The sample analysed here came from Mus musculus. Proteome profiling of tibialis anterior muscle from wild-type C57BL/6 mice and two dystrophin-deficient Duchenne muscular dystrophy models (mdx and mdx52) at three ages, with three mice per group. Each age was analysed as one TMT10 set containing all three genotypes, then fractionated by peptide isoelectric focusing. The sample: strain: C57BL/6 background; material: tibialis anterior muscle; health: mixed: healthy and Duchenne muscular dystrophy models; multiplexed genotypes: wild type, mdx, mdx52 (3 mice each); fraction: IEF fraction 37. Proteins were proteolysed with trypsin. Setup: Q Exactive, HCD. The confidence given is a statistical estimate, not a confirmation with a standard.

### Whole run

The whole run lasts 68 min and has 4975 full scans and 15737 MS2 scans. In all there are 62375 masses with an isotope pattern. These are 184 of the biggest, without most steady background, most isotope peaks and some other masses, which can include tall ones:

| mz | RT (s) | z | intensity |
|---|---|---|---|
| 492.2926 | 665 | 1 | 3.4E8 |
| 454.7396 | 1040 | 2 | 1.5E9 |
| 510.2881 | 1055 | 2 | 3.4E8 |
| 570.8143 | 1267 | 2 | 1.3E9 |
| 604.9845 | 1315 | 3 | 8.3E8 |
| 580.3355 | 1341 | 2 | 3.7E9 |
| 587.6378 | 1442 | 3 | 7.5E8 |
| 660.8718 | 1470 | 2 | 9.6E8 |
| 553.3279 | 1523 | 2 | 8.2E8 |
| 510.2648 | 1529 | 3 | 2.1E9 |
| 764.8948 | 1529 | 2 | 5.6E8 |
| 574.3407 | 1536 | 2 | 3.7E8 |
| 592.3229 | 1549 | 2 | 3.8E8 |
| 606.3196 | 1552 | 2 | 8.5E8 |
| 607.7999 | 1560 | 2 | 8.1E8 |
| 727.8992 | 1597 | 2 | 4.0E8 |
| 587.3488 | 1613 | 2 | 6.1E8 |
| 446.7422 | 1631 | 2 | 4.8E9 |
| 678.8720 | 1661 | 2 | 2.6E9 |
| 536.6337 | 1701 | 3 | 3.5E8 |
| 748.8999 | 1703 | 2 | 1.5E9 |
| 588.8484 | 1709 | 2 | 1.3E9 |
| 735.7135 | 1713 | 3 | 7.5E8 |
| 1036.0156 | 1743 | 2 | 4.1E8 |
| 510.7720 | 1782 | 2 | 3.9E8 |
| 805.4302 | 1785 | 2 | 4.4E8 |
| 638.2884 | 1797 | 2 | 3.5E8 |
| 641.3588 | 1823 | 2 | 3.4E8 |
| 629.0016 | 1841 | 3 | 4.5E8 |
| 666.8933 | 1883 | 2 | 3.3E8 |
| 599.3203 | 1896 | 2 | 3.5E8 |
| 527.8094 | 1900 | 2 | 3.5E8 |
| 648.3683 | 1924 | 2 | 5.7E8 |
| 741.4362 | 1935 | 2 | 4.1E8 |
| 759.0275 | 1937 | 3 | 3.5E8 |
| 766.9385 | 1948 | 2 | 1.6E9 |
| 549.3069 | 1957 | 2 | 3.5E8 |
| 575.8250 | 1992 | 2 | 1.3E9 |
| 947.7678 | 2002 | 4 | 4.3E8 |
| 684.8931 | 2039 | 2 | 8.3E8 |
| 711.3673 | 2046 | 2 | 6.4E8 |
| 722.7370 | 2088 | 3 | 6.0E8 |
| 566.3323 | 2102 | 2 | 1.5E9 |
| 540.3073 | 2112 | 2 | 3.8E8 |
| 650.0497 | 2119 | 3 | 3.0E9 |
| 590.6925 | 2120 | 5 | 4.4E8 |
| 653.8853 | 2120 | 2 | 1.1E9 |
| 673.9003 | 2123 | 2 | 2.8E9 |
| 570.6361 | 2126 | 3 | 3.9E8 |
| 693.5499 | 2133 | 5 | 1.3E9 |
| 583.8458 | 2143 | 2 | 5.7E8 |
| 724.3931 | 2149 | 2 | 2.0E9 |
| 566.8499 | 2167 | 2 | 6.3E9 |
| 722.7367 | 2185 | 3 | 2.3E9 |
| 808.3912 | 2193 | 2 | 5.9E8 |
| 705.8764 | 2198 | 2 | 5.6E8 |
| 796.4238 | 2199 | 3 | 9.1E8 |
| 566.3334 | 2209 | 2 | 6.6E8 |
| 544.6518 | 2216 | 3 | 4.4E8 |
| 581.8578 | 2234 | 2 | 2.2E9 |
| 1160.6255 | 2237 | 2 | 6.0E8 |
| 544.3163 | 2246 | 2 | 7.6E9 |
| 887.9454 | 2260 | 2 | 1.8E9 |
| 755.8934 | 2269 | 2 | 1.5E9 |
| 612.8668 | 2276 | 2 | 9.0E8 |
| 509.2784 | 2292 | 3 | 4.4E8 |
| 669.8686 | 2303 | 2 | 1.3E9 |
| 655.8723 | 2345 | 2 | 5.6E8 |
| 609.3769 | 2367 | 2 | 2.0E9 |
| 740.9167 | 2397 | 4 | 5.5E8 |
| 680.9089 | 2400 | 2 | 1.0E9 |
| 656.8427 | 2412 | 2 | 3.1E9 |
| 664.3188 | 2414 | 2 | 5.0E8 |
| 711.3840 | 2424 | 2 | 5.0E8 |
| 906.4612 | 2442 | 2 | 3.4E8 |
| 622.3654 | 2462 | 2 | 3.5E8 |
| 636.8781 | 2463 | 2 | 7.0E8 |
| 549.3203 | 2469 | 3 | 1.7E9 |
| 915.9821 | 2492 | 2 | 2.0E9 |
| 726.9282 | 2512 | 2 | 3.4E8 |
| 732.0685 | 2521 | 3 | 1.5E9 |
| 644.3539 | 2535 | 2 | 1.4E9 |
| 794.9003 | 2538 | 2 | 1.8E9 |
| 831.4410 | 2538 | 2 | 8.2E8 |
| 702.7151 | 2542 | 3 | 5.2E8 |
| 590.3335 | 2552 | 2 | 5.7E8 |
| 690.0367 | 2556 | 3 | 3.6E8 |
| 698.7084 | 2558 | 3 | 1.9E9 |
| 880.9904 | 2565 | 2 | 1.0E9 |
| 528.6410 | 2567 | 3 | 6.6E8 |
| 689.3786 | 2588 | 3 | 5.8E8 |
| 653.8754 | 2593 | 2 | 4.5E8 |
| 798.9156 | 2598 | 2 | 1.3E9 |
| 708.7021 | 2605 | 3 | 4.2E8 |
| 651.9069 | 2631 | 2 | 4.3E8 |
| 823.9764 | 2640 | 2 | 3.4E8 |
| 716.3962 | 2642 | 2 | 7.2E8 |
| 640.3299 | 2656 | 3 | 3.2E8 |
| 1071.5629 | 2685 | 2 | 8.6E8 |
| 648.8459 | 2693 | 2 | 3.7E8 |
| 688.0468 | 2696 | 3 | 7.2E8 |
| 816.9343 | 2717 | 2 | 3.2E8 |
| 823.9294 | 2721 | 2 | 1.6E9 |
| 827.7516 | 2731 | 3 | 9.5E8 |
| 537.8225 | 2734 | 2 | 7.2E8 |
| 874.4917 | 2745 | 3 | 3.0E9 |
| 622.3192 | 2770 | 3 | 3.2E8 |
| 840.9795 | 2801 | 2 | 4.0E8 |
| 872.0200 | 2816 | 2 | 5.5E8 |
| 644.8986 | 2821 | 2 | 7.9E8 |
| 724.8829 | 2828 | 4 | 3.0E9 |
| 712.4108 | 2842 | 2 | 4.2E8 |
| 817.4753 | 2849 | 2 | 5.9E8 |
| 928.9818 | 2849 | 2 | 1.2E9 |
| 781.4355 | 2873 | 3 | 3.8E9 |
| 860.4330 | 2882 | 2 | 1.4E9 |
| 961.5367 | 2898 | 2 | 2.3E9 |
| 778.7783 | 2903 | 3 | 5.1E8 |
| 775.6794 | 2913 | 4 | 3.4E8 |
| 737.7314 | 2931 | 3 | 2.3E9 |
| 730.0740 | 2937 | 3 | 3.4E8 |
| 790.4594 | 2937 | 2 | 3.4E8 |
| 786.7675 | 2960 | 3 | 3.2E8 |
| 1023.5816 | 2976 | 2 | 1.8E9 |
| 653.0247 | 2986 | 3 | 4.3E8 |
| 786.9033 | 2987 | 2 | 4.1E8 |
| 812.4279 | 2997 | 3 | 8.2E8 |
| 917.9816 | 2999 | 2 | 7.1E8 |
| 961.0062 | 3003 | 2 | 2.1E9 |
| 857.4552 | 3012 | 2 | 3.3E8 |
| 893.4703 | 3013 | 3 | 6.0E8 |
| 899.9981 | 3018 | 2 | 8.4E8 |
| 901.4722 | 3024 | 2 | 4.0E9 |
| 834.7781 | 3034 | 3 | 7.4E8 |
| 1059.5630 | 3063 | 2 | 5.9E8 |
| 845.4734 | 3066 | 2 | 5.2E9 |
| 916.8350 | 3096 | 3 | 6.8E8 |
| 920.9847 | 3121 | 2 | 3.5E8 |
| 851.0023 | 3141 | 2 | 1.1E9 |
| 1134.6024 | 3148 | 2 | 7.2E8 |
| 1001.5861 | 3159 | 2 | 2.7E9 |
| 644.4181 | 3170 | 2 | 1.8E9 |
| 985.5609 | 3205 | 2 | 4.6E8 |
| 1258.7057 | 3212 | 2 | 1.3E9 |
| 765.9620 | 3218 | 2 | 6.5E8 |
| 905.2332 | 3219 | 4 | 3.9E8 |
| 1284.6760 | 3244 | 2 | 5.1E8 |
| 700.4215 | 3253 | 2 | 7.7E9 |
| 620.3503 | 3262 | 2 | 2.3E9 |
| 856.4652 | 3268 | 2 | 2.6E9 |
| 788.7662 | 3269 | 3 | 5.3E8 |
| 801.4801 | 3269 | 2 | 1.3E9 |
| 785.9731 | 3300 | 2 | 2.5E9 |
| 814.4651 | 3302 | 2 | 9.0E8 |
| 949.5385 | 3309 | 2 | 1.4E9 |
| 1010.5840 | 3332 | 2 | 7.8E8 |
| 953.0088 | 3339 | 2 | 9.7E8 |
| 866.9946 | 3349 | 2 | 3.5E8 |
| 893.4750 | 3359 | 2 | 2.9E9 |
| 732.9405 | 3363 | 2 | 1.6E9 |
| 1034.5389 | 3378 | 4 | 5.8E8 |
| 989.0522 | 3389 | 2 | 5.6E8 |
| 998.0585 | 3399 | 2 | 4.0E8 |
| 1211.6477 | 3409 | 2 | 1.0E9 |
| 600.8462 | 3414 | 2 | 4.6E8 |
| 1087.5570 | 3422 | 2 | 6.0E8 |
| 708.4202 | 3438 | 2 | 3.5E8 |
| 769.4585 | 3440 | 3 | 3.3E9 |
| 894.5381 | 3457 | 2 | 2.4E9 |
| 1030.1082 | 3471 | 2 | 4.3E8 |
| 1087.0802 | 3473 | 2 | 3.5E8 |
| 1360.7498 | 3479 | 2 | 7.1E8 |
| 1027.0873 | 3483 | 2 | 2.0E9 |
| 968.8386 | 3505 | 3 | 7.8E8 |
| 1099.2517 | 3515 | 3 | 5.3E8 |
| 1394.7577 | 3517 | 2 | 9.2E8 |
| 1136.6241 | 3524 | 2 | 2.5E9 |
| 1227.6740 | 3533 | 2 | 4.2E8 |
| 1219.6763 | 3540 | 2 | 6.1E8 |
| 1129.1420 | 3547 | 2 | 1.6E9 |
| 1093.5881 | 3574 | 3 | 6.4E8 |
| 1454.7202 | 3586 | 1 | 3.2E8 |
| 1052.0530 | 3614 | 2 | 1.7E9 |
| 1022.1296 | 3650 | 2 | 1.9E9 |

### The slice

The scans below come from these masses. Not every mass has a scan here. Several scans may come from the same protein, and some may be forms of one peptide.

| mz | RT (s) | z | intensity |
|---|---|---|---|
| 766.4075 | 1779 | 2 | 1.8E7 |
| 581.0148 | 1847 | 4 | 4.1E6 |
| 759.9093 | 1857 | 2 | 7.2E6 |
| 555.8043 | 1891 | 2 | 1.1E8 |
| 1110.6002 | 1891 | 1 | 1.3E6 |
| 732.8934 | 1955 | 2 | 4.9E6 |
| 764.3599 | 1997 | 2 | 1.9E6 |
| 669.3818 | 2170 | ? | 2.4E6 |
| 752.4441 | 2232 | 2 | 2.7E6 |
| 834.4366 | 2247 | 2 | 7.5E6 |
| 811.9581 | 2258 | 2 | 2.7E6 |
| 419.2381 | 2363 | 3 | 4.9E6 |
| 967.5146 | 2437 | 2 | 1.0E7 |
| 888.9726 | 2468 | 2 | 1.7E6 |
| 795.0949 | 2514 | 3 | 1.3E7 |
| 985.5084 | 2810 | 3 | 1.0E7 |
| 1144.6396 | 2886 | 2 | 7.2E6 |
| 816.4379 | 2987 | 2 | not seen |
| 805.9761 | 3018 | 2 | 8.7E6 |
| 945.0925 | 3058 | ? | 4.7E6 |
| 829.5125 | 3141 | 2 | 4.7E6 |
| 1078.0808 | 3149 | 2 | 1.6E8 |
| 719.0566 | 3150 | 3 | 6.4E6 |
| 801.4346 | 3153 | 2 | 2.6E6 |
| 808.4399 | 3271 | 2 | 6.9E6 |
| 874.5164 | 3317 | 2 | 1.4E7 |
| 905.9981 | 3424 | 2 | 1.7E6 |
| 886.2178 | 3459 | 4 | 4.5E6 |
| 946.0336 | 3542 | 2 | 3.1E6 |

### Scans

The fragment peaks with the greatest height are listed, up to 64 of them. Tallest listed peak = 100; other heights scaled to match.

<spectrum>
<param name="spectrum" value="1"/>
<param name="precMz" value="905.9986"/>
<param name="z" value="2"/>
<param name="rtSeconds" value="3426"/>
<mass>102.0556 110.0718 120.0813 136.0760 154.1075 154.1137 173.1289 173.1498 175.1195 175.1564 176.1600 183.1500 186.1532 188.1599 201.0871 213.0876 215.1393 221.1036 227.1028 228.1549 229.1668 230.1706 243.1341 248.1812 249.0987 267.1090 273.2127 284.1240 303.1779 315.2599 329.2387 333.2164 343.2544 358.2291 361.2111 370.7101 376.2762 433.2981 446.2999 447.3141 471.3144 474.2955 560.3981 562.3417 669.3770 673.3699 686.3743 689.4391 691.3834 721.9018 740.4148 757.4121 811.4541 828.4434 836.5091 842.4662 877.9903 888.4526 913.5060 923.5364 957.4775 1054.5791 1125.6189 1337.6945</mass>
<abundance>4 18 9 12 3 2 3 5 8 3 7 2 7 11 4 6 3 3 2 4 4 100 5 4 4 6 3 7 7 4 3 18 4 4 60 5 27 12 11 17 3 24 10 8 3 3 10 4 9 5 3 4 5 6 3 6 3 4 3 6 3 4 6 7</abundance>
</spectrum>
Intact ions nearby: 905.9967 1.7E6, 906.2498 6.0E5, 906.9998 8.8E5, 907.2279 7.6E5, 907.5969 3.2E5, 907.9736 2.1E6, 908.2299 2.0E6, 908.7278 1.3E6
Annotation:
376.2762  y1
447.3141  y2
560.3981  y3
689.4391  y4
836.5091  y5
923.5364  y6
1054.5791  y7
1125.6189  y8
1337.6945  y10
361.2111  b1
474.2955  b2
686.3743  b4
757.4121  b5
888.4526  b6
957.4775  b7-H2O
333.2164  a1
446.2999  a2
213.0876  internal PD
215.1393  internal EL-CO
243.1341  internal EL
284.1240  internal PDA
102.0556  imm(E)
120.0813  imm(F)
230.1706  intact tag
Top candidate: [+229.1629]-MLPDAMSFELAK[+229.1629]
Chance of being right: 99%

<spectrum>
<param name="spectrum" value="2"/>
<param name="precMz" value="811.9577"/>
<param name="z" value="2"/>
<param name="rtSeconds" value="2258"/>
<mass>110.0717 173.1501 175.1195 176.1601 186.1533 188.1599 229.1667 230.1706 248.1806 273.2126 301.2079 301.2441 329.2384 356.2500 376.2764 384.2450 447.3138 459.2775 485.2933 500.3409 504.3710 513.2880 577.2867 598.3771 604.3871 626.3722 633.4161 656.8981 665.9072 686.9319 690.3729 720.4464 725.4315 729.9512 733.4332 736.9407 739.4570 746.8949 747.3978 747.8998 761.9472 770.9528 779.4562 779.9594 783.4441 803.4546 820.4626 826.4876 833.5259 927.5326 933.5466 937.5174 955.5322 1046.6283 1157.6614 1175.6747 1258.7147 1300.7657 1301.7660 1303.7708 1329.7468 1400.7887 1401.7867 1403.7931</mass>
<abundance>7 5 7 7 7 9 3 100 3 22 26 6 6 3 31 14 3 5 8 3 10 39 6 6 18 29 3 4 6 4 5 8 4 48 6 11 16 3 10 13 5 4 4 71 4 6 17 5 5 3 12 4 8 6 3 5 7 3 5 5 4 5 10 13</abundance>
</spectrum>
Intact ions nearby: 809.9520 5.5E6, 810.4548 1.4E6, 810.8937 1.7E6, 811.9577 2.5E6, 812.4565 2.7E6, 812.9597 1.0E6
Annotation:
376.2764  y1
604.3871  y2
733.4332  y3
820.4626  y4
933.5466  y5
1046.6283  y6
1175.6747  y7
301.2079  b1
577.2867  b3
690.3729  b4
803.4546  b5
1157.6614  y7-H2O
1258.7147  y8-CH4SO
384.2450  b2-CH4SO
513.2880  b3-CH4SO
626.3722  b4-CH4SO
739.4570  b5-CH4SO
826.4876  b6-CH4SO
955.5322  b7-CH4SO
273.2126  a1
779.9594  prec-CH4SO++
230.1706  intact tag
Top candidate: [+229.1629]-AM[+15.9949]EIISEK[+100.0160]K[+229.1629]
Chance of being right: 90%

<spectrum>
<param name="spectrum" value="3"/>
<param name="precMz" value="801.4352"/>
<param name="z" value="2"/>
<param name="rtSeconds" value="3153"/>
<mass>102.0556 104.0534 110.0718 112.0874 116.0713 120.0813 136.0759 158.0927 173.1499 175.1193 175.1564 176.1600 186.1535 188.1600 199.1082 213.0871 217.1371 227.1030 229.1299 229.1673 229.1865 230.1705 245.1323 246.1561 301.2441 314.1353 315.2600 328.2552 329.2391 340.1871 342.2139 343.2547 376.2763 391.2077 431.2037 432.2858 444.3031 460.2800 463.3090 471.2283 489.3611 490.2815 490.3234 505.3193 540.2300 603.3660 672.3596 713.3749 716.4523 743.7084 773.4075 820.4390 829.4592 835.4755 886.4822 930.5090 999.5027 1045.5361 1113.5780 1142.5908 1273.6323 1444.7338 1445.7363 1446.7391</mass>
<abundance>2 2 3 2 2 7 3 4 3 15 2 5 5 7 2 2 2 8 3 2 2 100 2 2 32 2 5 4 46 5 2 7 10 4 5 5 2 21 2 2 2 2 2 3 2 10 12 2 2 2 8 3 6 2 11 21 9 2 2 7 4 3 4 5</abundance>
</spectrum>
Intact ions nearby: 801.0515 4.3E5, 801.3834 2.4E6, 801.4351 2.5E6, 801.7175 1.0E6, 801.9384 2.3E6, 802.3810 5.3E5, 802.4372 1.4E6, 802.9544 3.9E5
Annotation:
175.1193  y1
246.1561  y2
490.2815  y4
603.3660  y5
829.4592  y7
930.5090  y8
1045.5361  y9
1142.5908  y10
1273.6323  y11
329.2391  b1
460.2800  b2
672.3596  b4
773.4075  b5
999.5027  b7
158.0927  y1-NH3
229.1299  y2-NH3
342.2139  y3-NH3
301.2441  a1
432.2858  a2
199.1082  internal TP
213.0871  internal PD
217.1371  internal IM-CO
227.1030  internal PE
245.1323  internal IM
314.1353  internal PDT
340.1871  internal PEI
471.2283  internal PEIM
540.2300  internal PDTPE
102.0556  imm(E)
104.0534  imm(M)
112.0874  imm(R-NH3)
230.1705  intact tag
Top candidate: [+229.1629]-VMPDTPEIMLAR
Chance of being right: 99%

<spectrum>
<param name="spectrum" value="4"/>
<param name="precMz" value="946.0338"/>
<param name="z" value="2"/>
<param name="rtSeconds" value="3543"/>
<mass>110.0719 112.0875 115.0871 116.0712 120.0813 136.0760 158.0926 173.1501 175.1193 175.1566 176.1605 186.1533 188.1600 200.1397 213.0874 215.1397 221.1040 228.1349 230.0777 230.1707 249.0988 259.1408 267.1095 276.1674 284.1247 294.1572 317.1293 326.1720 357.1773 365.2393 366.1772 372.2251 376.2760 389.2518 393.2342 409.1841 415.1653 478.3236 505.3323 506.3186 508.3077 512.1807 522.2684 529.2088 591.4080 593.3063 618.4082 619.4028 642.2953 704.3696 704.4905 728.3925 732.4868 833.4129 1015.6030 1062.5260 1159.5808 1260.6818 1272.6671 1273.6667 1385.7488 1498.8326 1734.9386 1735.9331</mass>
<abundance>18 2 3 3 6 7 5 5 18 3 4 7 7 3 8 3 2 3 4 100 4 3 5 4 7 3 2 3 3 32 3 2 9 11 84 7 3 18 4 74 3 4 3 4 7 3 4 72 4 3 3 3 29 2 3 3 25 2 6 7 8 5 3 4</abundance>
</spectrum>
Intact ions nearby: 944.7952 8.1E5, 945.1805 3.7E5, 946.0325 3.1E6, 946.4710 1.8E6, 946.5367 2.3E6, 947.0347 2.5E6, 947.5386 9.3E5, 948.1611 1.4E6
Annotation:
175.1193  y1
276.1674  y2
389.2518  y3
1062.5260  y9
1159.5808  y10
1272.6671  y11
1385.7488  y12
1498.8326  y13
393.2342  b1
506.3186  b2
619.4028  b3
732.4868  b4
1015.6030  b7
1260.6818  b9
158.0926  y1-NH3
259.1408  y2-NH3
372.2251  y3-NH3
728.3925  y6-NH3
365.2393  a1
478.3236  a2
591.4080  a3
704.4905  a4
200.1397  internal NI-CO
213.0874  internal PD
215.1397  internal LT
228.1349  internal NI
284.1247  internal PDA
317.1293  internal AMN
326.1720  internal LPD
357.1773  internal NIE
415.1653  internal PDAM
529.2088  internal PDAMN
642.2953  internal PDAMNI
112.0875  imm(R-NH3)
136.0760  imm(Y)
230.1707  intact tag
1273.6667  y11 isotope
Top candidate: [+229.1629]-YILLPDAMNIELTR
Chance of being right: 99%

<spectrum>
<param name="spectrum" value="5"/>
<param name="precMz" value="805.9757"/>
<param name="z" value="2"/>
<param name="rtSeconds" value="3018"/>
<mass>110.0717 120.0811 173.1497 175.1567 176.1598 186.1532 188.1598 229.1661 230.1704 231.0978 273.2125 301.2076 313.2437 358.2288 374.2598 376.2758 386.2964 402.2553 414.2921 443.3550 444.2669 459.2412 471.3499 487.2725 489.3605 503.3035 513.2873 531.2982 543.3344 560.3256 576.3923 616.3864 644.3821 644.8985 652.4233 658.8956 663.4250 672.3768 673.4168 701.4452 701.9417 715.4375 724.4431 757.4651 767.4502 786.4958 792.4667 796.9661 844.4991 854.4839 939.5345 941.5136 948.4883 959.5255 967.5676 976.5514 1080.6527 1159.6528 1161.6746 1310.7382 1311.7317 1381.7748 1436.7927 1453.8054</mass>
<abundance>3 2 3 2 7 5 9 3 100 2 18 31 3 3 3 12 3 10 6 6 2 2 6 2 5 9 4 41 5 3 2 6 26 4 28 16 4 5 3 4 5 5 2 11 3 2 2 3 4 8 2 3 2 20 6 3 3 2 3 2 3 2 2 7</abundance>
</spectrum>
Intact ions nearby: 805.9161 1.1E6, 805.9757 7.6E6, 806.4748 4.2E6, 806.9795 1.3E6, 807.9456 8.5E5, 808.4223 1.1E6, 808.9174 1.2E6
Annotation:
652.4233  y3
767.4502  y4
854.4839  y5
967.5676  y6
1080.6527  y7
1310.7382  y9
301.2076  b1
402.2553  b2
531.2982  b3
644.3821  b4
757.4651  b5
844.4991  b6
959.5255  b7
658.8956  b8++
715.4375  b9++
513.2873  b3-H2O
941.5136  b7-H2O
273.2125  a1
374.2598  a2
503.3035  a3
616.3864  a4
796.9661  prec-H2O++
231.0978  internal TE
443.3550  internal K[+229.1629]I-CO
471.3499  internal K[+229.1629]I
560.3256  internal SDK[+229.1629]
230.1704  intact tag
1311.7317  y9 isotope
Top candidate: [+229.1629]-ATEILSDK[+229.1629]IY
Chance of being right: 99%

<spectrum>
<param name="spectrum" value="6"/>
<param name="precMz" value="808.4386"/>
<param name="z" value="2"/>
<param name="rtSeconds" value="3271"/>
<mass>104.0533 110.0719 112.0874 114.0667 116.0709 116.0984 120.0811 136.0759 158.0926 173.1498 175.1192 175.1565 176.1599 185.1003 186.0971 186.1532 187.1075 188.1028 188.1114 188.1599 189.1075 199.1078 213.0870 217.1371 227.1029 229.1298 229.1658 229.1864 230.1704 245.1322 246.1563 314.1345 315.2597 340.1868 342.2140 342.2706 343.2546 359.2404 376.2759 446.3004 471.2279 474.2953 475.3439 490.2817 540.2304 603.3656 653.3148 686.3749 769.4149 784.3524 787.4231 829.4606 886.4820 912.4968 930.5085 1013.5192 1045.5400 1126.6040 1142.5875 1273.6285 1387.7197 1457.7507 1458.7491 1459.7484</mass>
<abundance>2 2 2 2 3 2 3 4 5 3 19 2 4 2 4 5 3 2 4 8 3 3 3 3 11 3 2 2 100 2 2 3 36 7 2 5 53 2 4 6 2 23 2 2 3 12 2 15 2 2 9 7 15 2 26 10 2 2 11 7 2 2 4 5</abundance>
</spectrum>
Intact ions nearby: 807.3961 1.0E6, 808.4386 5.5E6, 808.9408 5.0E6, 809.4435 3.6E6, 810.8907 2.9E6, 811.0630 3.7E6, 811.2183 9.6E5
Annotation:
175.1192  y1
246.1563  y2
359.2404  y3
490.2817  y4
603.3656  y5
829.4606  y7
930.5085  y8
1045.5400  y9
1142.5875  y10
1273.6285  y11
343.2546  b1
474.2953  b2
686.3749  b4
787.4231  b5
1013.5192  b7
1126.6040  b8
158.0926  y1-NH3
229.1298  y2-NH3
342.2140  y3-NH3
912.4968  y8-H2O
769.4149  b5-H2O
315.2597  a1
446.3004  a2
199.1078  internal TP
213.0870  internal PD
217.1371  internal IM-CO
227.1029  internal PE
245.1322  internal IM
314.1345  internal PDT
340.1868  internal PEI
471.2279  internal PEIM
540.2304  internal PDTPE
653.3148  internal PDTPEI
104.0533  imm(M)
112.0874  imm(R-NH3)
230.1704  intact tag
Top candidate: [+229.1629]-IMPDTPEIMLAR
Chance of being right: 99%

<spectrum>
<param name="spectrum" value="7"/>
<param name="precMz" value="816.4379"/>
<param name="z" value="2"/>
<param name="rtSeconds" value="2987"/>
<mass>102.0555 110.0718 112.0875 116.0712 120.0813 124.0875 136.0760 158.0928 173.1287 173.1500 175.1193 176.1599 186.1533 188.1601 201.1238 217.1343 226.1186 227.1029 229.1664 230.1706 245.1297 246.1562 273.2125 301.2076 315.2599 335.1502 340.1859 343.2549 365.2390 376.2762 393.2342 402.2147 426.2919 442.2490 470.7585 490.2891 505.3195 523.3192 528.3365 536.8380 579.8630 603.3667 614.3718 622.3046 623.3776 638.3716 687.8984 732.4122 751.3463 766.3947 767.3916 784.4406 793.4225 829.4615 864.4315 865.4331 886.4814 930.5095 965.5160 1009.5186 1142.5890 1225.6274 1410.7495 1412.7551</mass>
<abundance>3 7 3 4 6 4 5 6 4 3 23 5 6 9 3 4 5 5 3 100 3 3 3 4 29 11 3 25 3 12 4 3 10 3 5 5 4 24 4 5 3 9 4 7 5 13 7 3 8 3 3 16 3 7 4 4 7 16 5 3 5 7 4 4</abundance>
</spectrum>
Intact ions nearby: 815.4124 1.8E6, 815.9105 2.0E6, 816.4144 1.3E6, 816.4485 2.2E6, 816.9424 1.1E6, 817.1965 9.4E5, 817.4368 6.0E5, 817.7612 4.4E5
Compared with scan 6, this peptide measures about 16.00 Da heavier. Shared peaks include that scan's b1, y1, y2, y5, y7 and y8. Moved by the same mass: scan 6's b2 to 490.2891, b8 to 1142.5890.
Annotation:
175.1193  y1
246.1562  y2
603.3667  y5
732.4122  y6
829.4615  y7
930.5095  y8
343.2549  b1
490.2891  b2
1142.5890  b8
158.0928  y1-NH3
1225.6274  y11-CH4SO
426.2919  b2-CH4SO
638.3716  b4-CH4SO
965.5160  b7-CH4SO
315.2599  a1
784.4406  prec-CH4SO++
340.1859  internal PEI
102.0555  imm(E)
112.0875  imm(R-NH3)
230.1706  intact tag
Top candidate: [+229.1629]-IM[+15.9949]PDTPEIMLAR
Chance of being right: 98%

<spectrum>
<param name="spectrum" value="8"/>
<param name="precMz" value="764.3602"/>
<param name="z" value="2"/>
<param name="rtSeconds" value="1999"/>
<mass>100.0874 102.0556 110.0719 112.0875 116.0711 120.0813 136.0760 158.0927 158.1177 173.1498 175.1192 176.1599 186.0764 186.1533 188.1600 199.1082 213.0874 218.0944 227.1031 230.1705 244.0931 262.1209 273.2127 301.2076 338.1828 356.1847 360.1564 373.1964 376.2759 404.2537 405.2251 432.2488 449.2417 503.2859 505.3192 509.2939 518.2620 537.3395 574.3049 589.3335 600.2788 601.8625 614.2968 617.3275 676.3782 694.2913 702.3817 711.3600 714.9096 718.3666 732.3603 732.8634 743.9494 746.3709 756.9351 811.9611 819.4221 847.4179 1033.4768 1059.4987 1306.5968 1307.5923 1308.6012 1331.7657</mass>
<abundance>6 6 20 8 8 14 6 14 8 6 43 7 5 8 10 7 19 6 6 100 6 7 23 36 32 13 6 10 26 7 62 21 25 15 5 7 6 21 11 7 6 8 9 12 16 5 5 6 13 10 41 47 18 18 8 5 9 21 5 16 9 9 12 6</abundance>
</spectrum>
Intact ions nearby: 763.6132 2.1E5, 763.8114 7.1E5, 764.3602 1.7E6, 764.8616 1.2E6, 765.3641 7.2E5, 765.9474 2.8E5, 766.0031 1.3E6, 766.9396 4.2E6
Annotation:
175.1192  y1
301.2076  b1
432.2488  b2
503.2859  b3
617.3275  b4
746.3709  b5
847.4179  b6
1059.4987  b8
158.0927  y1-NH3
405.2251  y3-CH4SO
273.2127  a1
404.2537  a2
589.3335  a4
819.4221  a6
732.3603  prec-CH4SO++
360.1564  internal PDF
102.0556  imm(E)
112.0875  imm(R-NH3)
120.0813  imm(F)
230.1705  intact tag
732.8634  prec-CH4SO++ isotope
Top candidate: [+229.1629]-AMANETPDFM[+15.9949]R
Chance of being right: 99%

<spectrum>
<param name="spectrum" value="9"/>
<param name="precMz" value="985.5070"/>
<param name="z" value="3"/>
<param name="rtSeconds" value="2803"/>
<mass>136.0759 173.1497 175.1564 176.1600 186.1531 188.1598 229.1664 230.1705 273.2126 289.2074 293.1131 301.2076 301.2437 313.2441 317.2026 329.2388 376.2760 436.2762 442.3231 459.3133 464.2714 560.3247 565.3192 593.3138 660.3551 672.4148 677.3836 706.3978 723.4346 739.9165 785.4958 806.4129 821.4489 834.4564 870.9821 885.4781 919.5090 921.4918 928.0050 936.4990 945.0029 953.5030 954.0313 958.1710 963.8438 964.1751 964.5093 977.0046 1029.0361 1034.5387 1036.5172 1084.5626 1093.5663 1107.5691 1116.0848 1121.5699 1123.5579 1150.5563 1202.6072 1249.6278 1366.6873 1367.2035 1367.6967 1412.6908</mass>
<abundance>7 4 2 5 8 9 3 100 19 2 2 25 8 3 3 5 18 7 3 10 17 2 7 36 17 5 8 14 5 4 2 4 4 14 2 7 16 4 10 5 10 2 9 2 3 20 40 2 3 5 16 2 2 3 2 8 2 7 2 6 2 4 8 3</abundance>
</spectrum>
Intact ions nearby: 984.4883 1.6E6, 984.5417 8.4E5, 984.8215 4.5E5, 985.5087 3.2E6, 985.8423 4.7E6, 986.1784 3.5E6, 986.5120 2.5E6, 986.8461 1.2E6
Annotation:
376.2760  y1
301.2076  b1
464.2714  b2
593.3138  b3
706.3978  b4
834.4564  b5
921.4918  b6
1036.5172  b7
1150.5563  b8
1249.6278  b9
1412.6908  b10
885.4781  b11++
1107.5691  b15++
459.3133  y2-CH4SO
677.3836  y3-CH4SO
919.5090  y5-CH4SO
1121.5699  y7-CH4SO
1034.5387  b14-NH3++
273.2126  a1
436.2762  a2
565.3192  a3
964.1751  prec-CH4SO+++
560.3247  internal K[+229.1629]SD
136.0759  imm(Y)
230.1705  intact tag
964.5093  prec-CH4SO+++ isotope
Top candidate: [+229.1629]-AYELQSDNVYK[+229.1629]SDLEW[+31.9898]M[+15.9949]K[+229.1629]
Chance of being right: 85%

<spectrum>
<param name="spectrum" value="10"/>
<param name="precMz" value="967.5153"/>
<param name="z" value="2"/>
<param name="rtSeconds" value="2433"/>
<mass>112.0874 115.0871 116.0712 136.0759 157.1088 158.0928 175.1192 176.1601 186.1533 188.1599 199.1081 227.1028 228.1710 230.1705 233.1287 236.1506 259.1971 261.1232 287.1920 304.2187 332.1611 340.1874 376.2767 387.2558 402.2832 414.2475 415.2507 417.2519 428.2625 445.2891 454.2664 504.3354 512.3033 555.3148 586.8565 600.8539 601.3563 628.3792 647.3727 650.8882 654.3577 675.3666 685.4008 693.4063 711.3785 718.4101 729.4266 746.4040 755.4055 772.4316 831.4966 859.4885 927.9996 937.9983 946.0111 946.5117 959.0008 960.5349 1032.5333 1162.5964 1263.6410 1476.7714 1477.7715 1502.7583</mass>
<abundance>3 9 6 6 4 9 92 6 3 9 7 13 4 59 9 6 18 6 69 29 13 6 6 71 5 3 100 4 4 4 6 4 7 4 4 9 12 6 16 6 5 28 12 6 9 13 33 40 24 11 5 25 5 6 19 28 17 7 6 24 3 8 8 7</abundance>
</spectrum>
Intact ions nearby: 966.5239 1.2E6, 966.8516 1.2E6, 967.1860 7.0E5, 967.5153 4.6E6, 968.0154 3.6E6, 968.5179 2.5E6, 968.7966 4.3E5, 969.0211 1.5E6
Annotation:
175.1192  y1
445.2891  y3
772.4316  y6
287.1920  b1
415.2507  b2
512.3033  b3
675.3666  b4
746.4040  b5
859.4885  b6
960.5349  b7
1162.5964  b9
1263.6410  b10
157.1088  y1-H2O
158.0928  y1-NH3
428.2625  y3-NH3
654.3577  y5-NH3
755.4055  y6-NH3
1502.7583  y13-NH3
259.1971  a1
387.2558  a2
647.3727  a4
718.4101  a5
831.4966  a6
959.0008  prec-NH3++
199.1081  internal TP
227.1028  internal PE
233.1287  internal PY-CO
261.1232  internal PY
332.1611  internal PYA
340.1874  internal PEL
112.0874  imm(R-NH3)
136.0759  imm(Y)
230.1705  intact tag
Top candidate: [+229.1629]-GQPYAITSDTPELR[+0.9840]R
Chance of being right: 80%

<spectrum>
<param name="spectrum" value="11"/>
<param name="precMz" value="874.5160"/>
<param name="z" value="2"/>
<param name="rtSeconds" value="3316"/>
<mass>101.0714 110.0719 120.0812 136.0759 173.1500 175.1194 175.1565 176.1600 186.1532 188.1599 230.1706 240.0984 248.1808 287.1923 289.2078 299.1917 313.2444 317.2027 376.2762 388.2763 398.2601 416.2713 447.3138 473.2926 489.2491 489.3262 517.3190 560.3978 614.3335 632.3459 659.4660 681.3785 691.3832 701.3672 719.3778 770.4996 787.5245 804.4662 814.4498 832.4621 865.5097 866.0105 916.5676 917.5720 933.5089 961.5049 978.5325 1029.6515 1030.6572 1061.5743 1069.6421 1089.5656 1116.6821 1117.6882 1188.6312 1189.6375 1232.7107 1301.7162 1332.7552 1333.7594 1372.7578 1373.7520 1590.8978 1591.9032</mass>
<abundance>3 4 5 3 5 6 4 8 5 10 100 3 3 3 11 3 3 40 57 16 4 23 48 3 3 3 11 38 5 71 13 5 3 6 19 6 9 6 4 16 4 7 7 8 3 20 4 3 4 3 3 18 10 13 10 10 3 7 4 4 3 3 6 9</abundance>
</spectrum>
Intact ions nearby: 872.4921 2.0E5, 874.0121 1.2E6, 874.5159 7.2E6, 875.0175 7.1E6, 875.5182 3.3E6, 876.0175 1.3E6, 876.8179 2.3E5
Annotation:
376.2762  y1
447.3138  y2
560.3978  y3
659.4660  y4
787.5245  y5
916.5676  y6
1029.6515  y7
1116.6821  y8
1332.7552  y10
317.2027  b1
416.2713  b2
517.3190  b3
632.3459  b4
719.3778  b5
832.4621  b6
961.5049  b7
1089.5656  b8
1188.6312  b9
1301.7162  b10
1372.7578  b11
770.4996  y5-NH3
398.2601  b2-H2O
614.3335  b4-H2O
701.3672  b5-H2O
814.4498  b6-H2O
289.2078  a1
388.2763  a2
489.3262  a3
691.3832  a5
804.4662  a6
933.5089  a7
1061.5743  a8
865.5097  prec-H2O++
101.0714  imm(Q)
230.1706  intact tag
866.0105  prec-H2O++ isotope
917.5720  y6 isotope
1117.6882  y8 isotope
1189.6375  b9 isotope
1333.7594  y10 isotope
1373.7520  b11 isotope
Top candidate: [+229.1629]-SVTDSLEQVLAK[+229.1629]
Chance of being right: 99%

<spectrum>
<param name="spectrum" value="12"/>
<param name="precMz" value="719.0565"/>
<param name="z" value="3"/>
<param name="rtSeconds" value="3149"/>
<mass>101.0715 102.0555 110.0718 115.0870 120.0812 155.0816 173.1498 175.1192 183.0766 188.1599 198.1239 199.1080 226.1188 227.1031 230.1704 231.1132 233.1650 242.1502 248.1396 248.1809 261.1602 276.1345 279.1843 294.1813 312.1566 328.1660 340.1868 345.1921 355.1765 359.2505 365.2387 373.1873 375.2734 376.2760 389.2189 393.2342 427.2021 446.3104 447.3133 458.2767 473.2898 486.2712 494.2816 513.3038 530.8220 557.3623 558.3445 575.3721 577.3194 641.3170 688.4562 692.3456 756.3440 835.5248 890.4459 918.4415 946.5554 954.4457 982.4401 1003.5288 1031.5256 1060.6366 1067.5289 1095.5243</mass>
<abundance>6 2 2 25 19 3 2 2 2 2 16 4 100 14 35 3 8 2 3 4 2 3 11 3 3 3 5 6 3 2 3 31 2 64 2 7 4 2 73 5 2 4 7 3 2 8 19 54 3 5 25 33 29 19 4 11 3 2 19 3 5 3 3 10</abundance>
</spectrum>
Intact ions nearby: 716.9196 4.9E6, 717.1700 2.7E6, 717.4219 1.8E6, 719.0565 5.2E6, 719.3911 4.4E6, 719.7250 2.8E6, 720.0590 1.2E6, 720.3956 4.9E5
Annotation:
376.2760  y1
447.3133  y2
575.3721  y3
688.4562  y4
835.5248  y5
1060.6366  y7
530.8220  y7++
393.2342  b1
494.2816  b2
641.3170  b3
756.3440  b4
982.4401  b6
1095.5243  b7
359.2505  y1-NH3
557.3623  y3-H2O
558.3445  y3-NH3
946.5554  y6-NH3
577.3194  b3-CH4SO
692.3456  b4-CH4SO
918.4415  b6-CH4SO
1031.5256  b7-CH4SO
365.2387  a1
954.4457  a6
1067.5289  a7
198.1239  internal PQ-CO
199.1080  internal PE-CO
226.1188  internal PQ
227.1031  internal PE
233.1650  internal FI-CO
242.1502  internal IQ
248.1396  internal QF-CO
261.1602  internal FI
276.1345  internal QF
340.1868  internal PEL
373.1873  internal PQF
389.2189  internal QFI
486.2712  internal LPQF
101.0715  imm(Q)
102.0555  imm(E)
120.0812  imm(F)
230.1704  intact tag
Top candidate: [+229.1629]-YTM[+15.9949]DPELPQFIQAK[+229.1629]
Chance of being right: 99%

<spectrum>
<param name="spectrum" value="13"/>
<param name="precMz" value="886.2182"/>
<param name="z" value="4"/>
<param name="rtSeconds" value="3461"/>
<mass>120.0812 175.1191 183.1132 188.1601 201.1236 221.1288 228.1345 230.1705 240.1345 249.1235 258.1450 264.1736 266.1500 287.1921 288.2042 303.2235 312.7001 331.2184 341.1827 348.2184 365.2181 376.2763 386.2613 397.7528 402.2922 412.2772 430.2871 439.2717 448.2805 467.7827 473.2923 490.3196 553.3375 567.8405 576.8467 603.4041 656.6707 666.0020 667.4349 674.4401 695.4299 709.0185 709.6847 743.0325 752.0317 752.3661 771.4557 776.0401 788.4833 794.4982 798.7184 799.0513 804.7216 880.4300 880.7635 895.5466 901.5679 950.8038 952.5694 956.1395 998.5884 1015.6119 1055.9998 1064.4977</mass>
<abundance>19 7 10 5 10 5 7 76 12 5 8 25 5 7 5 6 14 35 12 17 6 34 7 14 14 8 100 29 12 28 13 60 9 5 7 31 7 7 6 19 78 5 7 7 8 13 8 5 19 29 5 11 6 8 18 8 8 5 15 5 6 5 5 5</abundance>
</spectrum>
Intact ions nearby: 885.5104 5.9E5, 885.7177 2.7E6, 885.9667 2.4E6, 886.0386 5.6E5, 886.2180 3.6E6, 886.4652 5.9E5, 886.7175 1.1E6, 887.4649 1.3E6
Annotation:
376.2763  y1
576.8467  y8++
287.1921  b1
695.4299  b5
794.4982  b6
895.5466  b7
567.8405  y8-H2O++
667.4349  a5
230.1705  intact tag
Top candidate: [+229.1629]-GTPLPVTPEM[+15.9949]ERVK[+100.0160]HN[+0.9840]QENISSVLYK[+229.1629]
Chance of being right: 15%
Not ruled out: [+229.1629]-GTPLPVTPEM[+15.9949]ERVK[+100.0160]HNQEN[+0.9840]ISSVLYK[+229.1629] 15%

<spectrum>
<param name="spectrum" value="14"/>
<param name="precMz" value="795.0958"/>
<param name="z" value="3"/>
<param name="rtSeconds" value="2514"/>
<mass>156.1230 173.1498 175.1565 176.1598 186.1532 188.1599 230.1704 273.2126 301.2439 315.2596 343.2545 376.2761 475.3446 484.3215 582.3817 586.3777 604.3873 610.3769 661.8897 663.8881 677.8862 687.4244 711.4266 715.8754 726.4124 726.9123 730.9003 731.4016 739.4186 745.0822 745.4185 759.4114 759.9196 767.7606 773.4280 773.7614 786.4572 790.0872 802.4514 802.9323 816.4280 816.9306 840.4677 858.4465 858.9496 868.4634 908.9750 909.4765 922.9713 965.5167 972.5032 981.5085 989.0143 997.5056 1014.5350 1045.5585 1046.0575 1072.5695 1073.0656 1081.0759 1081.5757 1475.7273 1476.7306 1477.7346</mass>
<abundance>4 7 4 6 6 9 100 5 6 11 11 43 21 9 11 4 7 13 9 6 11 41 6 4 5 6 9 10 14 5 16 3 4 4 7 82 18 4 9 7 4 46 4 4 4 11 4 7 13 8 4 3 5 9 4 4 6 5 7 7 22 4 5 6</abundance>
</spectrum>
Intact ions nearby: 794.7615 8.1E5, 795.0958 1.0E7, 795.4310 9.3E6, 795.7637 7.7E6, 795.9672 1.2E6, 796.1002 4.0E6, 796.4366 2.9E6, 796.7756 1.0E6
Annotation:
376.2761  y1
475.3446  y2
604.3873  y3
922.9713  y11++
972.5032  y12++
343.2545  b1
610.3769  b4
739.4186  b5
868.4634  b6
997.5056  b7
677.8862  b8++
759.4114  b9++
816.9306  b10++
586.3777  y3-H2O
687.4244  y4-CH4SO
802.4514  y5-CH4SO
965.5167  y6-CH4SO
315.2596  a1
582.3817  a4
711.4266  a5
840.4677  a6
773.7614  prec-CH4SO+++
230.1704  intact tag
759.9196  b9++ isotope
Top candidate: [+229.1629]-ID[-18.0106]VAEEEK[+229.1629]YDM[+15.9949]EVK[+229.1629]
Chance of being right: 90%

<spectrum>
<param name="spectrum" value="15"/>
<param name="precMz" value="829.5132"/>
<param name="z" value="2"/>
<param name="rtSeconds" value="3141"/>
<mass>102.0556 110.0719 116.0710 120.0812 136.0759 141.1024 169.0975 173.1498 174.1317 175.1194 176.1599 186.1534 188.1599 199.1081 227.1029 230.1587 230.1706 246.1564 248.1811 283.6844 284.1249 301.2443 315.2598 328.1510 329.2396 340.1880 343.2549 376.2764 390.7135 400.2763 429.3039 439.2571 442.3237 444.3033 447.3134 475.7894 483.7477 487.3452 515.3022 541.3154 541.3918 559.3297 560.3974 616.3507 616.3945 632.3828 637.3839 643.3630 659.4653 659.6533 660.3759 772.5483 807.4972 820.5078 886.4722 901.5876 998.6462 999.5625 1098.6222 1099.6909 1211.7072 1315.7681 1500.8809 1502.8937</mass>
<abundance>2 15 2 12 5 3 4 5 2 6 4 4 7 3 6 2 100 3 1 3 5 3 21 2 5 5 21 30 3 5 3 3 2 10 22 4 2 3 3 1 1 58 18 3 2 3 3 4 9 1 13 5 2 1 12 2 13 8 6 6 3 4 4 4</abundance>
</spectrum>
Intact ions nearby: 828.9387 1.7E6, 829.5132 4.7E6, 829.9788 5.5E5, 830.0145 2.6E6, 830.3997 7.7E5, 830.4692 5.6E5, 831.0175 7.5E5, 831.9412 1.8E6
Annotation:
376.2764  y1
447.3134  y2
560.3974  y3
659.4653  y4
772.5483  y5
901.5876  y6
998.6462  y7
1099.6909  y8
1315.7681  y10
343.2549  b1
444.3033  b2
559.3297  b3
660.3759  b4
886.4722  b6
999.5625  b7
1098.6222  b8
1211.7072  b9
429.3039  y2-H2O
541.3154  b3-H2O
315.2598  a1
632.3828  a4
820.5078  prec-H2O++
199.1081  internal TP
227.1029  internal PE
328.1510  internal TPE
340.1880  internal PEI
439.2571  internal PEIV
102.0556  imm(E)
230.1706  intact tag
Top candidate: [+229.1629]-ITDTPEIVLAK[+229.1629]
Chance of being right: 99%

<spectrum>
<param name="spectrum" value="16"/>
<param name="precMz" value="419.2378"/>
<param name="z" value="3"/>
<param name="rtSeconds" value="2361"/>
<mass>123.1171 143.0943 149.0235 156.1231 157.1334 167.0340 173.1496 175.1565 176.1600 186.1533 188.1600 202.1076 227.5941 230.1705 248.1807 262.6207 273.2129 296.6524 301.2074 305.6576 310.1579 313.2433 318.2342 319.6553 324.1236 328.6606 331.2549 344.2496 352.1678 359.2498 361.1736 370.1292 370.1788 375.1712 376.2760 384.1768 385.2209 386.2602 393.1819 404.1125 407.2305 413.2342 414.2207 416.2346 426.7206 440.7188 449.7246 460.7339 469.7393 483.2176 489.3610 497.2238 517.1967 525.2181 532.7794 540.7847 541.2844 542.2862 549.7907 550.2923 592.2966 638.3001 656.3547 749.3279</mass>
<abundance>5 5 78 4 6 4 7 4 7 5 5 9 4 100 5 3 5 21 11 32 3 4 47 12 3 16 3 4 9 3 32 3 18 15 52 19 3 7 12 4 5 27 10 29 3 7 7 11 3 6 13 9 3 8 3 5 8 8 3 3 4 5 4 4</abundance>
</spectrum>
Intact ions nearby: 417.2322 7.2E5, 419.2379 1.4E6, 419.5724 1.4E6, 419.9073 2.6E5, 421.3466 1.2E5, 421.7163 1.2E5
Annotation:
376.2760  y1
489.3610  y2
656.3547  y3
385.2209  y4++
301.2074  b1
416.2346  b2
359.2498  y1-NH3
469.7393  y6-NH3++
749.3279  b5-H2O
273.2129  a1
413.2342  prec-H2O+++
230.1705  intact tag
Top candidate: [+229.1629]-ADAIEIK[+229.1629] + a calcium ion in place of two protons (+37.947 Da) (site open)
Chance of being right: 90%

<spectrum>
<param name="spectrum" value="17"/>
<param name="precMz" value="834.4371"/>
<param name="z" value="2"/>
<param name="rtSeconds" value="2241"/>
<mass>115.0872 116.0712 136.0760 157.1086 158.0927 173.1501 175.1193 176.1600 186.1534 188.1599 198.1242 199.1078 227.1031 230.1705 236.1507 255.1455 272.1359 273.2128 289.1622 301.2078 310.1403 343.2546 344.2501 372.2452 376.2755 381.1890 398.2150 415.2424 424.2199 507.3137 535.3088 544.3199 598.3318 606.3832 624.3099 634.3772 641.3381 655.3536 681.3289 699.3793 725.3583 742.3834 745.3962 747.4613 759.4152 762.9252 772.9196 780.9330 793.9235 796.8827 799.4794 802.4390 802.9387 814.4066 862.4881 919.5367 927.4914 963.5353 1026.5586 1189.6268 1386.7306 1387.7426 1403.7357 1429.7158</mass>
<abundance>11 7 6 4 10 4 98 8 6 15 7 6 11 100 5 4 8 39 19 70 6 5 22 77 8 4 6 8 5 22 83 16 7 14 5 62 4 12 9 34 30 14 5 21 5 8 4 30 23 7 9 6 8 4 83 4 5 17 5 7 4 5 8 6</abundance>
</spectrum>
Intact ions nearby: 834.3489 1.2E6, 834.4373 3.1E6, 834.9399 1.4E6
Annotation:
175.1193  y1
301.2078  b1
372.2452  b2
535.3088  b3
634.3772  b4
747.4613  b5
862.4881  b6
963.5353  b7
1189.6268  b9
157.1086  y1-H2O
158.0927  y1-NH3
273.2128  a1
344.2501  a2
507.3137  a3
606.3832  a4
199.1078  internal TP
227.1031  internal PE
136.0760  imm(Y)
230.1705  intact tag
Top candidate: [+229.1629]-AAYVLDTPEM[+15.9949]RR selected as M+1
Chance of being right: 90%

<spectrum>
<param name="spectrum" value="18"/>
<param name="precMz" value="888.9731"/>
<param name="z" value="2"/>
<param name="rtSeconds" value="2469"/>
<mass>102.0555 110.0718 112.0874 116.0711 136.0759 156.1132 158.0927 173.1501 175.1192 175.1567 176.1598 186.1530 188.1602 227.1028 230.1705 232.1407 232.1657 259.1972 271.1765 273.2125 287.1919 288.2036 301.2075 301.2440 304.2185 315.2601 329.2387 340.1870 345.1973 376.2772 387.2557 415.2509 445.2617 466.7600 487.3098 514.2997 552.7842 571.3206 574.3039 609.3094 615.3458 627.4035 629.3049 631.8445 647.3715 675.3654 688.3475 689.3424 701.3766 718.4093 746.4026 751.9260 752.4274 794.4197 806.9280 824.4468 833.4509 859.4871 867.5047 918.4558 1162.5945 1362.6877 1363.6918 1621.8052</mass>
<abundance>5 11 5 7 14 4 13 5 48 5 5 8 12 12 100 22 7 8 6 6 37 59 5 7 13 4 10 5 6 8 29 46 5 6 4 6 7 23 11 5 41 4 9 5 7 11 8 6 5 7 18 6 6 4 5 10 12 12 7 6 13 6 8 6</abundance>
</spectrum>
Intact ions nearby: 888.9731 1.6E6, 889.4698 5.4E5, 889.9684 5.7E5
Annotation:
175.1192  y1
288.2036  y2
514.2997  y4
615.3458  y5
918.4558  y8
1362.6877  y12
287.1919  b1
415.2509  b2
675.3654  b4
746.4026  b5
859.4871  b6
1162.5945  b9
158.0927  y1-NH3
271.1765  y2-NH3
259.1972  a1
387.2557  a2
647.3715  a4
718.4093  a5
227.1028  internal PE
340.1870  internal PEL
102.0555  imm(E)
112.0874  imm(R-NH3)
136.0759  imm(Y)
230.1705  intact tag
1363.6918  y12 isotope
Top candidate: [+229.1629]-GQPYAITSDTPELR
Chance of being right: 99%

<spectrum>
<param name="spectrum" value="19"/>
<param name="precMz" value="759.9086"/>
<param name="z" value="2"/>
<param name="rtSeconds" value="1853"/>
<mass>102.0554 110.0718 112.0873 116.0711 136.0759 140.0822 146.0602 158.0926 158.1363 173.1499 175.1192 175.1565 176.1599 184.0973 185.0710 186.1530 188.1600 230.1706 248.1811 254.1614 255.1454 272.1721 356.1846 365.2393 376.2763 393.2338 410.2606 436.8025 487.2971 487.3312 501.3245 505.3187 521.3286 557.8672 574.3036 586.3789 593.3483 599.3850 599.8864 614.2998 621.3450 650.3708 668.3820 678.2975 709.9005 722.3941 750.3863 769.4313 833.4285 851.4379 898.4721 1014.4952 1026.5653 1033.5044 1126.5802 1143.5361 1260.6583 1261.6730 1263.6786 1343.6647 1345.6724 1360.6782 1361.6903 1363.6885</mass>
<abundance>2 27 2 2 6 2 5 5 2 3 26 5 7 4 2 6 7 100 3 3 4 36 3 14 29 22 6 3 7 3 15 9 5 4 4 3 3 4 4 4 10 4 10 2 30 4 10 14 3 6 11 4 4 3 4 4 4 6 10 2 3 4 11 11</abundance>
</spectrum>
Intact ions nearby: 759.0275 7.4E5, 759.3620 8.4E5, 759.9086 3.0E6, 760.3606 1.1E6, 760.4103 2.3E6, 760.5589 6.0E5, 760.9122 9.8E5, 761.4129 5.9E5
Annotation:
376.2763  y1
505.3187  y2
668.3820  y3
769.4313  y4
898.4721  y5
1126.5802  y6
393.2338  b1
621.3450  b2
750.3863  b3
851.4379  b4
1014.4952  b5
1143.5361  b6
650.3708  y3-H2O
833.4285  b4-H2O
365.2393  a1
593.3483  a2
722.3941  a3
102.0554  imm(E)
136.0759  imm(Y)
230.1706  intact tag
Top candidate: [+229.1629]-YK[+100.0160]ETYEK[+229.1629]
Chance of being right: 90%

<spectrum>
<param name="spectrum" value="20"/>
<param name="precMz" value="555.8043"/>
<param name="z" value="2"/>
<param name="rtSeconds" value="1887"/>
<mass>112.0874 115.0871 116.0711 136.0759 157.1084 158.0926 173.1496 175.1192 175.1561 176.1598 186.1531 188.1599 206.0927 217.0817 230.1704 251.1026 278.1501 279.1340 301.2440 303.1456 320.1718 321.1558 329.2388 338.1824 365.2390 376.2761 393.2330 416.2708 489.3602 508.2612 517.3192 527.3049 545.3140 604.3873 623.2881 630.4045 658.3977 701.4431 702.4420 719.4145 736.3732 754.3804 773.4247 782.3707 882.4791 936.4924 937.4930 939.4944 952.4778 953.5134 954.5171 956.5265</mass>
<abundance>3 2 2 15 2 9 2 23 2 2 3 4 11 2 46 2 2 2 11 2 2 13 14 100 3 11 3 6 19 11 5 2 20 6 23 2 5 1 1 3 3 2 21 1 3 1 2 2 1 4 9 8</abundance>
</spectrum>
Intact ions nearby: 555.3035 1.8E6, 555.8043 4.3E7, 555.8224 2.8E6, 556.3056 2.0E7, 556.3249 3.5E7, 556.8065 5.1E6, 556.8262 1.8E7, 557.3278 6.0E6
Annotation:
175.1192  y1
338.1824  y2
782.3707  y6
329.2388  b1
416.2708  b2
545.3140  b3
658.3977  b4
773.4247  b5
936.4924  b6
157.1084  y1-H2O
158.0926  y1-NH3
320.1718  y2-H2O
321.1558  y2-NH3
527.3049  b3-H2O
301.2440  a1
517.3192  a3
630.4045  a4
217.0817  internal SE
112.0874  imm(R-NH3)
136.0759  imm(Y)
230.1704  intact tag
937.4930  b6 isotope
Top candidate: [+229.1629]-VSEIDYR
Chance of being right: 99%

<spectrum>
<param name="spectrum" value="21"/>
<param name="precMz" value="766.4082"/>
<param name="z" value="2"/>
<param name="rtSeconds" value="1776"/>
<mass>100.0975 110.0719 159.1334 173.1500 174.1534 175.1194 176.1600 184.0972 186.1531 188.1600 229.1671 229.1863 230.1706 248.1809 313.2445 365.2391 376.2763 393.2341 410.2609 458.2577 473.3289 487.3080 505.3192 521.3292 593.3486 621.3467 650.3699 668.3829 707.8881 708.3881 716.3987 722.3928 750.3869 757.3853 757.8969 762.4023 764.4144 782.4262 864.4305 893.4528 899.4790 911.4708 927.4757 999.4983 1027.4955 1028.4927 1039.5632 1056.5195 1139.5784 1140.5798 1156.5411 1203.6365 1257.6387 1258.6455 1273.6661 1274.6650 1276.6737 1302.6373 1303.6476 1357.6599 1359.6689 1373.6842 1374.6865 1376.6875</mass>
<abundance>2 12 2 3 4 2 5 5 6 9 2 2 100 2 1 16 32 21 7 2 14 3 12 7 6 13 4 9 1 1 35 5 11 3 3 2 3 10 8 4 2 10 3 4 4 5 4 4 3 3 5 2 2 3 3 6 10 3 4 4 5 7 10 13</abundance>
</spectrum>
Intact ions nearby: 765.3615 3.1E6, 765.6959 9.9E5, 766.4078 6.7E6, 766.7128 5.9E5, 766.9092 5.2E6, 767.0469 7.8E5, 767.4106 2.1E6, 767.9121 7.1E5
Annotation:
376.2763  y1
505.3192  y2
668.3829  y3
782.4262  y4
911.4708  y5
1139.5784  y6
393.2341  b1
621.3467  b2
750.3869  b3
864.4305  b4
1027.4955  b5
1156.5411  b6
487.3080  y2-H2O
650.3699  y3-H2O
764.4144  y4-H2O
893.4528  y5-H2O
365.2391  a1
593.3486  a2
722.3928  a3
999.4983  a5
757.8969  prec-NH3++
230.1706  intact tag
1140.5798  y6 isotope
Top candidate: [+229.1629]-YK[+100.0160]ENYEK[+229.1629]
Chance of being right: 90%

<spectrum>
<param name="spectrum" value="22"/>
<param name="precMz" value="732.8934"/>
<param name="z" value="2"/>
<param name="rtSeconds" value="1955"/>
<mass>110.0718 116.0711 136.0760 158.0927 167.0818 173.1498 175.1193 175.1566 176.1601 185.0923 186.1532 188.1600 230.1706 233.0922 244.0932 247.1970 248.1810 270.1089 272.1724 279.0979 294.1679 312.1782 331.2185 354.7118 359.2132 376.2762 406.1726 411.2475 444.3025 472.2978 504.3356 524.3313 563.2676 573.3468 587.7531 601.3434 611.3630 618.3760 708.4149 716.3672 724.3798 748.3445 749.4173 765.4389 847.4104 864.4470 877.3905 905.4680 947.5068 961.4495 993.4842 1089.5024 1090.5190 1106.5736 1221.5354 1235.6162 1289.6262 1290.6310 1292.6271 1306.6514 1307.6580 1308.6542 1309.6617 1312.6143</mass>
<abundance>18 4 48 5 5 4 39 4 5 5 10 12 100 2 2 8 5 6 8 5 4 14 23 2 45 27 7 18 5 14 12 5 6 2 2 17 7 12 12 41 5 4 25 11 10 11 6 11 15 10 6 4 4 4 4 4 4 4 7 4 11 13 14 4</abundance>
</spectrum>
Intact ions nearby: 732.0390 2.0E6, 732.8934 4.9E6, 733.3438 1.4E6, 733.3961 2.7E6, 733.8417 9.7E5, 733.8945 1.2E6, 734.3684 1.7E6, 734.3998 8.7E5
Annotation:
376.2762  y1
504.3356  y2
618.3760  y3
749.4173  y4
864.4470  y5
993.4842  y6
1106.5736  y7
359.2132  b1
472.2978  b2
601.3434  b3
716.3672  b4
847.4104  b5
961.4495  b6
1089.5024  b7
331.2185  a1
444.3025  a2
573.3468  a3
724.3798  prec-NH3++
230.1706  intact tag
Top candidate: [+229.1629]-ELEDMNQK[+229.1629]
Chance of being right: 99%

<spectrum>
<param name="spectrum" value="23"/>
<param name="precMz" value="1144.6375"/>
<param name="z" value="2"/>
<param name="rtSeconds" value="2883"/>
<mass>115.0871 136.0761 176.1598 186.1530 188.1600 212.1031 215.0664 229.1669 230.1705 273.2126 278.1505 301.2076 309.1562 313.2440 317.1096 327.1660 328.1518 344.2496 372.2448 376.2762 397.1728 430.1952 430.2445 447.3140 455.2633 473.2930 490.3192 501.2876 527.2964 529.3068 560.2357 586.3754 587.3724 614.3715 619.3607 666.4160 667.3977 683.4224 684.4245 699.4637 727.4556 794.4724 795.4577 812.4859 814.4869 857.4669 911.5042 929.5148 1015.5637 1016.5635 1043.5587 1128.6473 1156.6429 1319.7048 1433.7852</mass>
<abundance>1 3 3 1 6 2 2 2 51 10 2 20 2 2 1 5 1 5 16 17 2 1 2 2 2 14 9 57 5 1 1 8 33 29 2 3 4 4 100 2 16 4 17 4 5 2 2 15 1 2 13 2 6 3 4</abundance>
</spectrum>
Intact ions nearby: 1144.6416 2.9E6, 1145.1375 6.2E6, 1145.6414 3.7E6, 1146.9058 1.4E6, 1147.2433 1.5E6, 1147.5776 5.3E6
Annotation:
376.2762  y1
490.3192  y2
587.3724  y3
684.4245  y4
812.4859  y5
301.2076  b1
372.2448  b2
501.2876  b3
614.3715  b4
727.4556  b5
814.4869  b6
929.5148  b7
1043.5587  b8
1156.6429  b9
1319.7048  b10
666.4160  y4-H2O
667.3977  y4-NH3
795.4577  y5-NH3
911.5042  b7-H2O
273.2126  a1
344.2496  a2
473.2930  a3
586.3754  a4
699.4637  a5
1015.5637  a8
1128.6473  a9
212.1031  internal PN
309.1562  internal PPN
317.1096  internal SDN
430.1952  internal LSDN
136.0761  imm(Y)
230.1705  intact tag
1016.5635  a8 isotope
Top candidate: [+229.1629]-AAEILSDNIYRQPPNK[+229.1629] selected as M+1
Chance of being right: 75%
Not ruled out: [+229.1629]-AAEILSDNIYRQ[+0.9840]PPNK[+229.1629] 15%

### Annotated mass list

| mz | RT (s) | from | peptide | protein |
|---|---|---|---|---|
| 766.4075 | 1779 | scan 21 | [+229.1629]-YK[+100.0160]ENYEK[+229.1629] | Neb |
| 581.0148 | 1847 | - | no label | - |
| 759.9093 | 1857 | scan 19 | [+229.1629]-YK[+100.0160]ETYEK[+229.1629] | Neb |
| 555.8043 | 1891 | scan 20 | [+229.1629]-VSEIDYR | Neb |
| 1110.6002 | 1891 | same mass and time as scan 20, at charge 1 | [+229.1629]-VSEIDYR | Neb |
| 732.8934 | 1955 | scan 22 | [+229.1629]-ELEDMNQK[+229.1629] | Tnni2 |
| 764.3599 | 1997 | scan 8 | [+229.1629]-AMANETPDFM[+15.9949]R | Neb |
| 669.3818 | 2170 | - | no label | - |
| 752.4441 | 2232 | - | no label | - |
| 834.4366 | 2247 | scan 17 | [+229.1629]-AAYVLDTPEM[+15.9949]RR selected as M+1 | Neb |
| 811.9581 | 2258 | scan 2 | [+229.1629]-AM[+15.9949]EIISEK[+100.0160]K[+229.1629] | Neb |
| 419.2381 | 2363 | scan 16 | [+229.1629]-ADAIEIK[+229.1629] and a calcium ion in place of two protons (+37.947 Da), position not fixed by the fragments | Neb |
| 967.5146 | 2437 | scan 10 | [+229.1629]-GQPYAITSDTPELR[+0.9840]R (uncertain) | Neb, if the peptide is right |
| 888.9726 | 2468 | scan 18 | [+229.1629]-GQPYAITSDTPELR | Neb |
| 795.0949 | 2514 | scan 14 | [+229.1629]-ID[-18.0106]VAEEEK[+229.1629]YDM[+15.9949]EVK[+229.1629] | Tnni2 |
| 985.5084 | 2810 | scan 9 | [+229.1629]-AYELQSDNVYK[+229.1629]SDLEW[+31.9898]M[+15.9949]K[+229.1629] | Neb |
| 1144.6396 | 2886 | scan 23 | [+229.1629]-AAEILSDNIYRQPPNK[+229.1629] selected as M+1 (uncertain) | Neb |
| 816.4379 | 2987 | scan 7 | [+229.1629]-IM[+15.9949]PDTPEIMLAR | Neb |
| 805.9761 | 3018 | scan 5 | [+229.1629]-ATEILSDK[+229.1629]IY | Neb |
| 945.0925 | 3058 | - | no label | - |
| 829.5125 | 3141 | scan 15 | [+229.1629]-ITDTPEIVLAK[+229.1629] | Neb |
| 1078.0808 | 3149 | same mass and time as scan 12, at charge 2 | [+229.1629]-YTM[+15.9949]DPELPQFIQAK[+229.1629] | Neb |
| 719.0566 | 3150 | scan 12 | [+229.1629]-YTM[+15.9949]DPELPQFIQAK[+229.1629] | Neb |
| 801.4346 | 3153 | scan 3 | [+229.1629]-VMPDTPEIMLAR | Neb |
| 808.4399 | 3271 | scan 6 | [+229.1629]-IMPDTPEIMLAR | Neb |
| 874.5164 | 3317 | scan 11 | [+229.1629]-SVTDSLEQVLAK[+229.1629] | Neb |
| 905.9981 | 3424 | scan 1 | [+229.1629]-MLPDAMSFELAK[+229.1629] | Neb |
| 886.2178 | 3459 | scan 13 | [+229.1629]-GTPLPVTPEM[+15.9949]ERVK[+100.0160]HN[+0.9840]QENISSVLYK[+229.1629] (only a guess) | Neb, if the peptide is right |
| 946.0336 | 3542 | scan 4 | [+229.1629]-YILLPDAMNIELTR | Neb |

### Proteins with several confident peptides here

- Scans 1, 2, 3, 4, 5, 6, 7, 8, 9, 11, 12, 15, 16, 17, 18, 19, 20, 21 and 23: 18 peptides of Nebulin (Neb, A0A571BF58). These scans cover residues 96-102, 105-118, 1511-1524, 1897-1908, 1946-1954, 2139-2152, 2919-2928, 2939-2950, 2974-2985, 3162-3177, 3217-3228, 3912-3922, 4227-4233, 4342-4359, 5219-5225, 5532-5538, 6785-6795 and 7266-7277 of its 7523 residues. Scans 10 and 13 may belong here too.
- Scans 14 and 22: 2 peptides of Troponin I, fast skeletal muscle (Tnni2, P13412). These scans cover residues 72-85 and 92-99 of its 182 residues.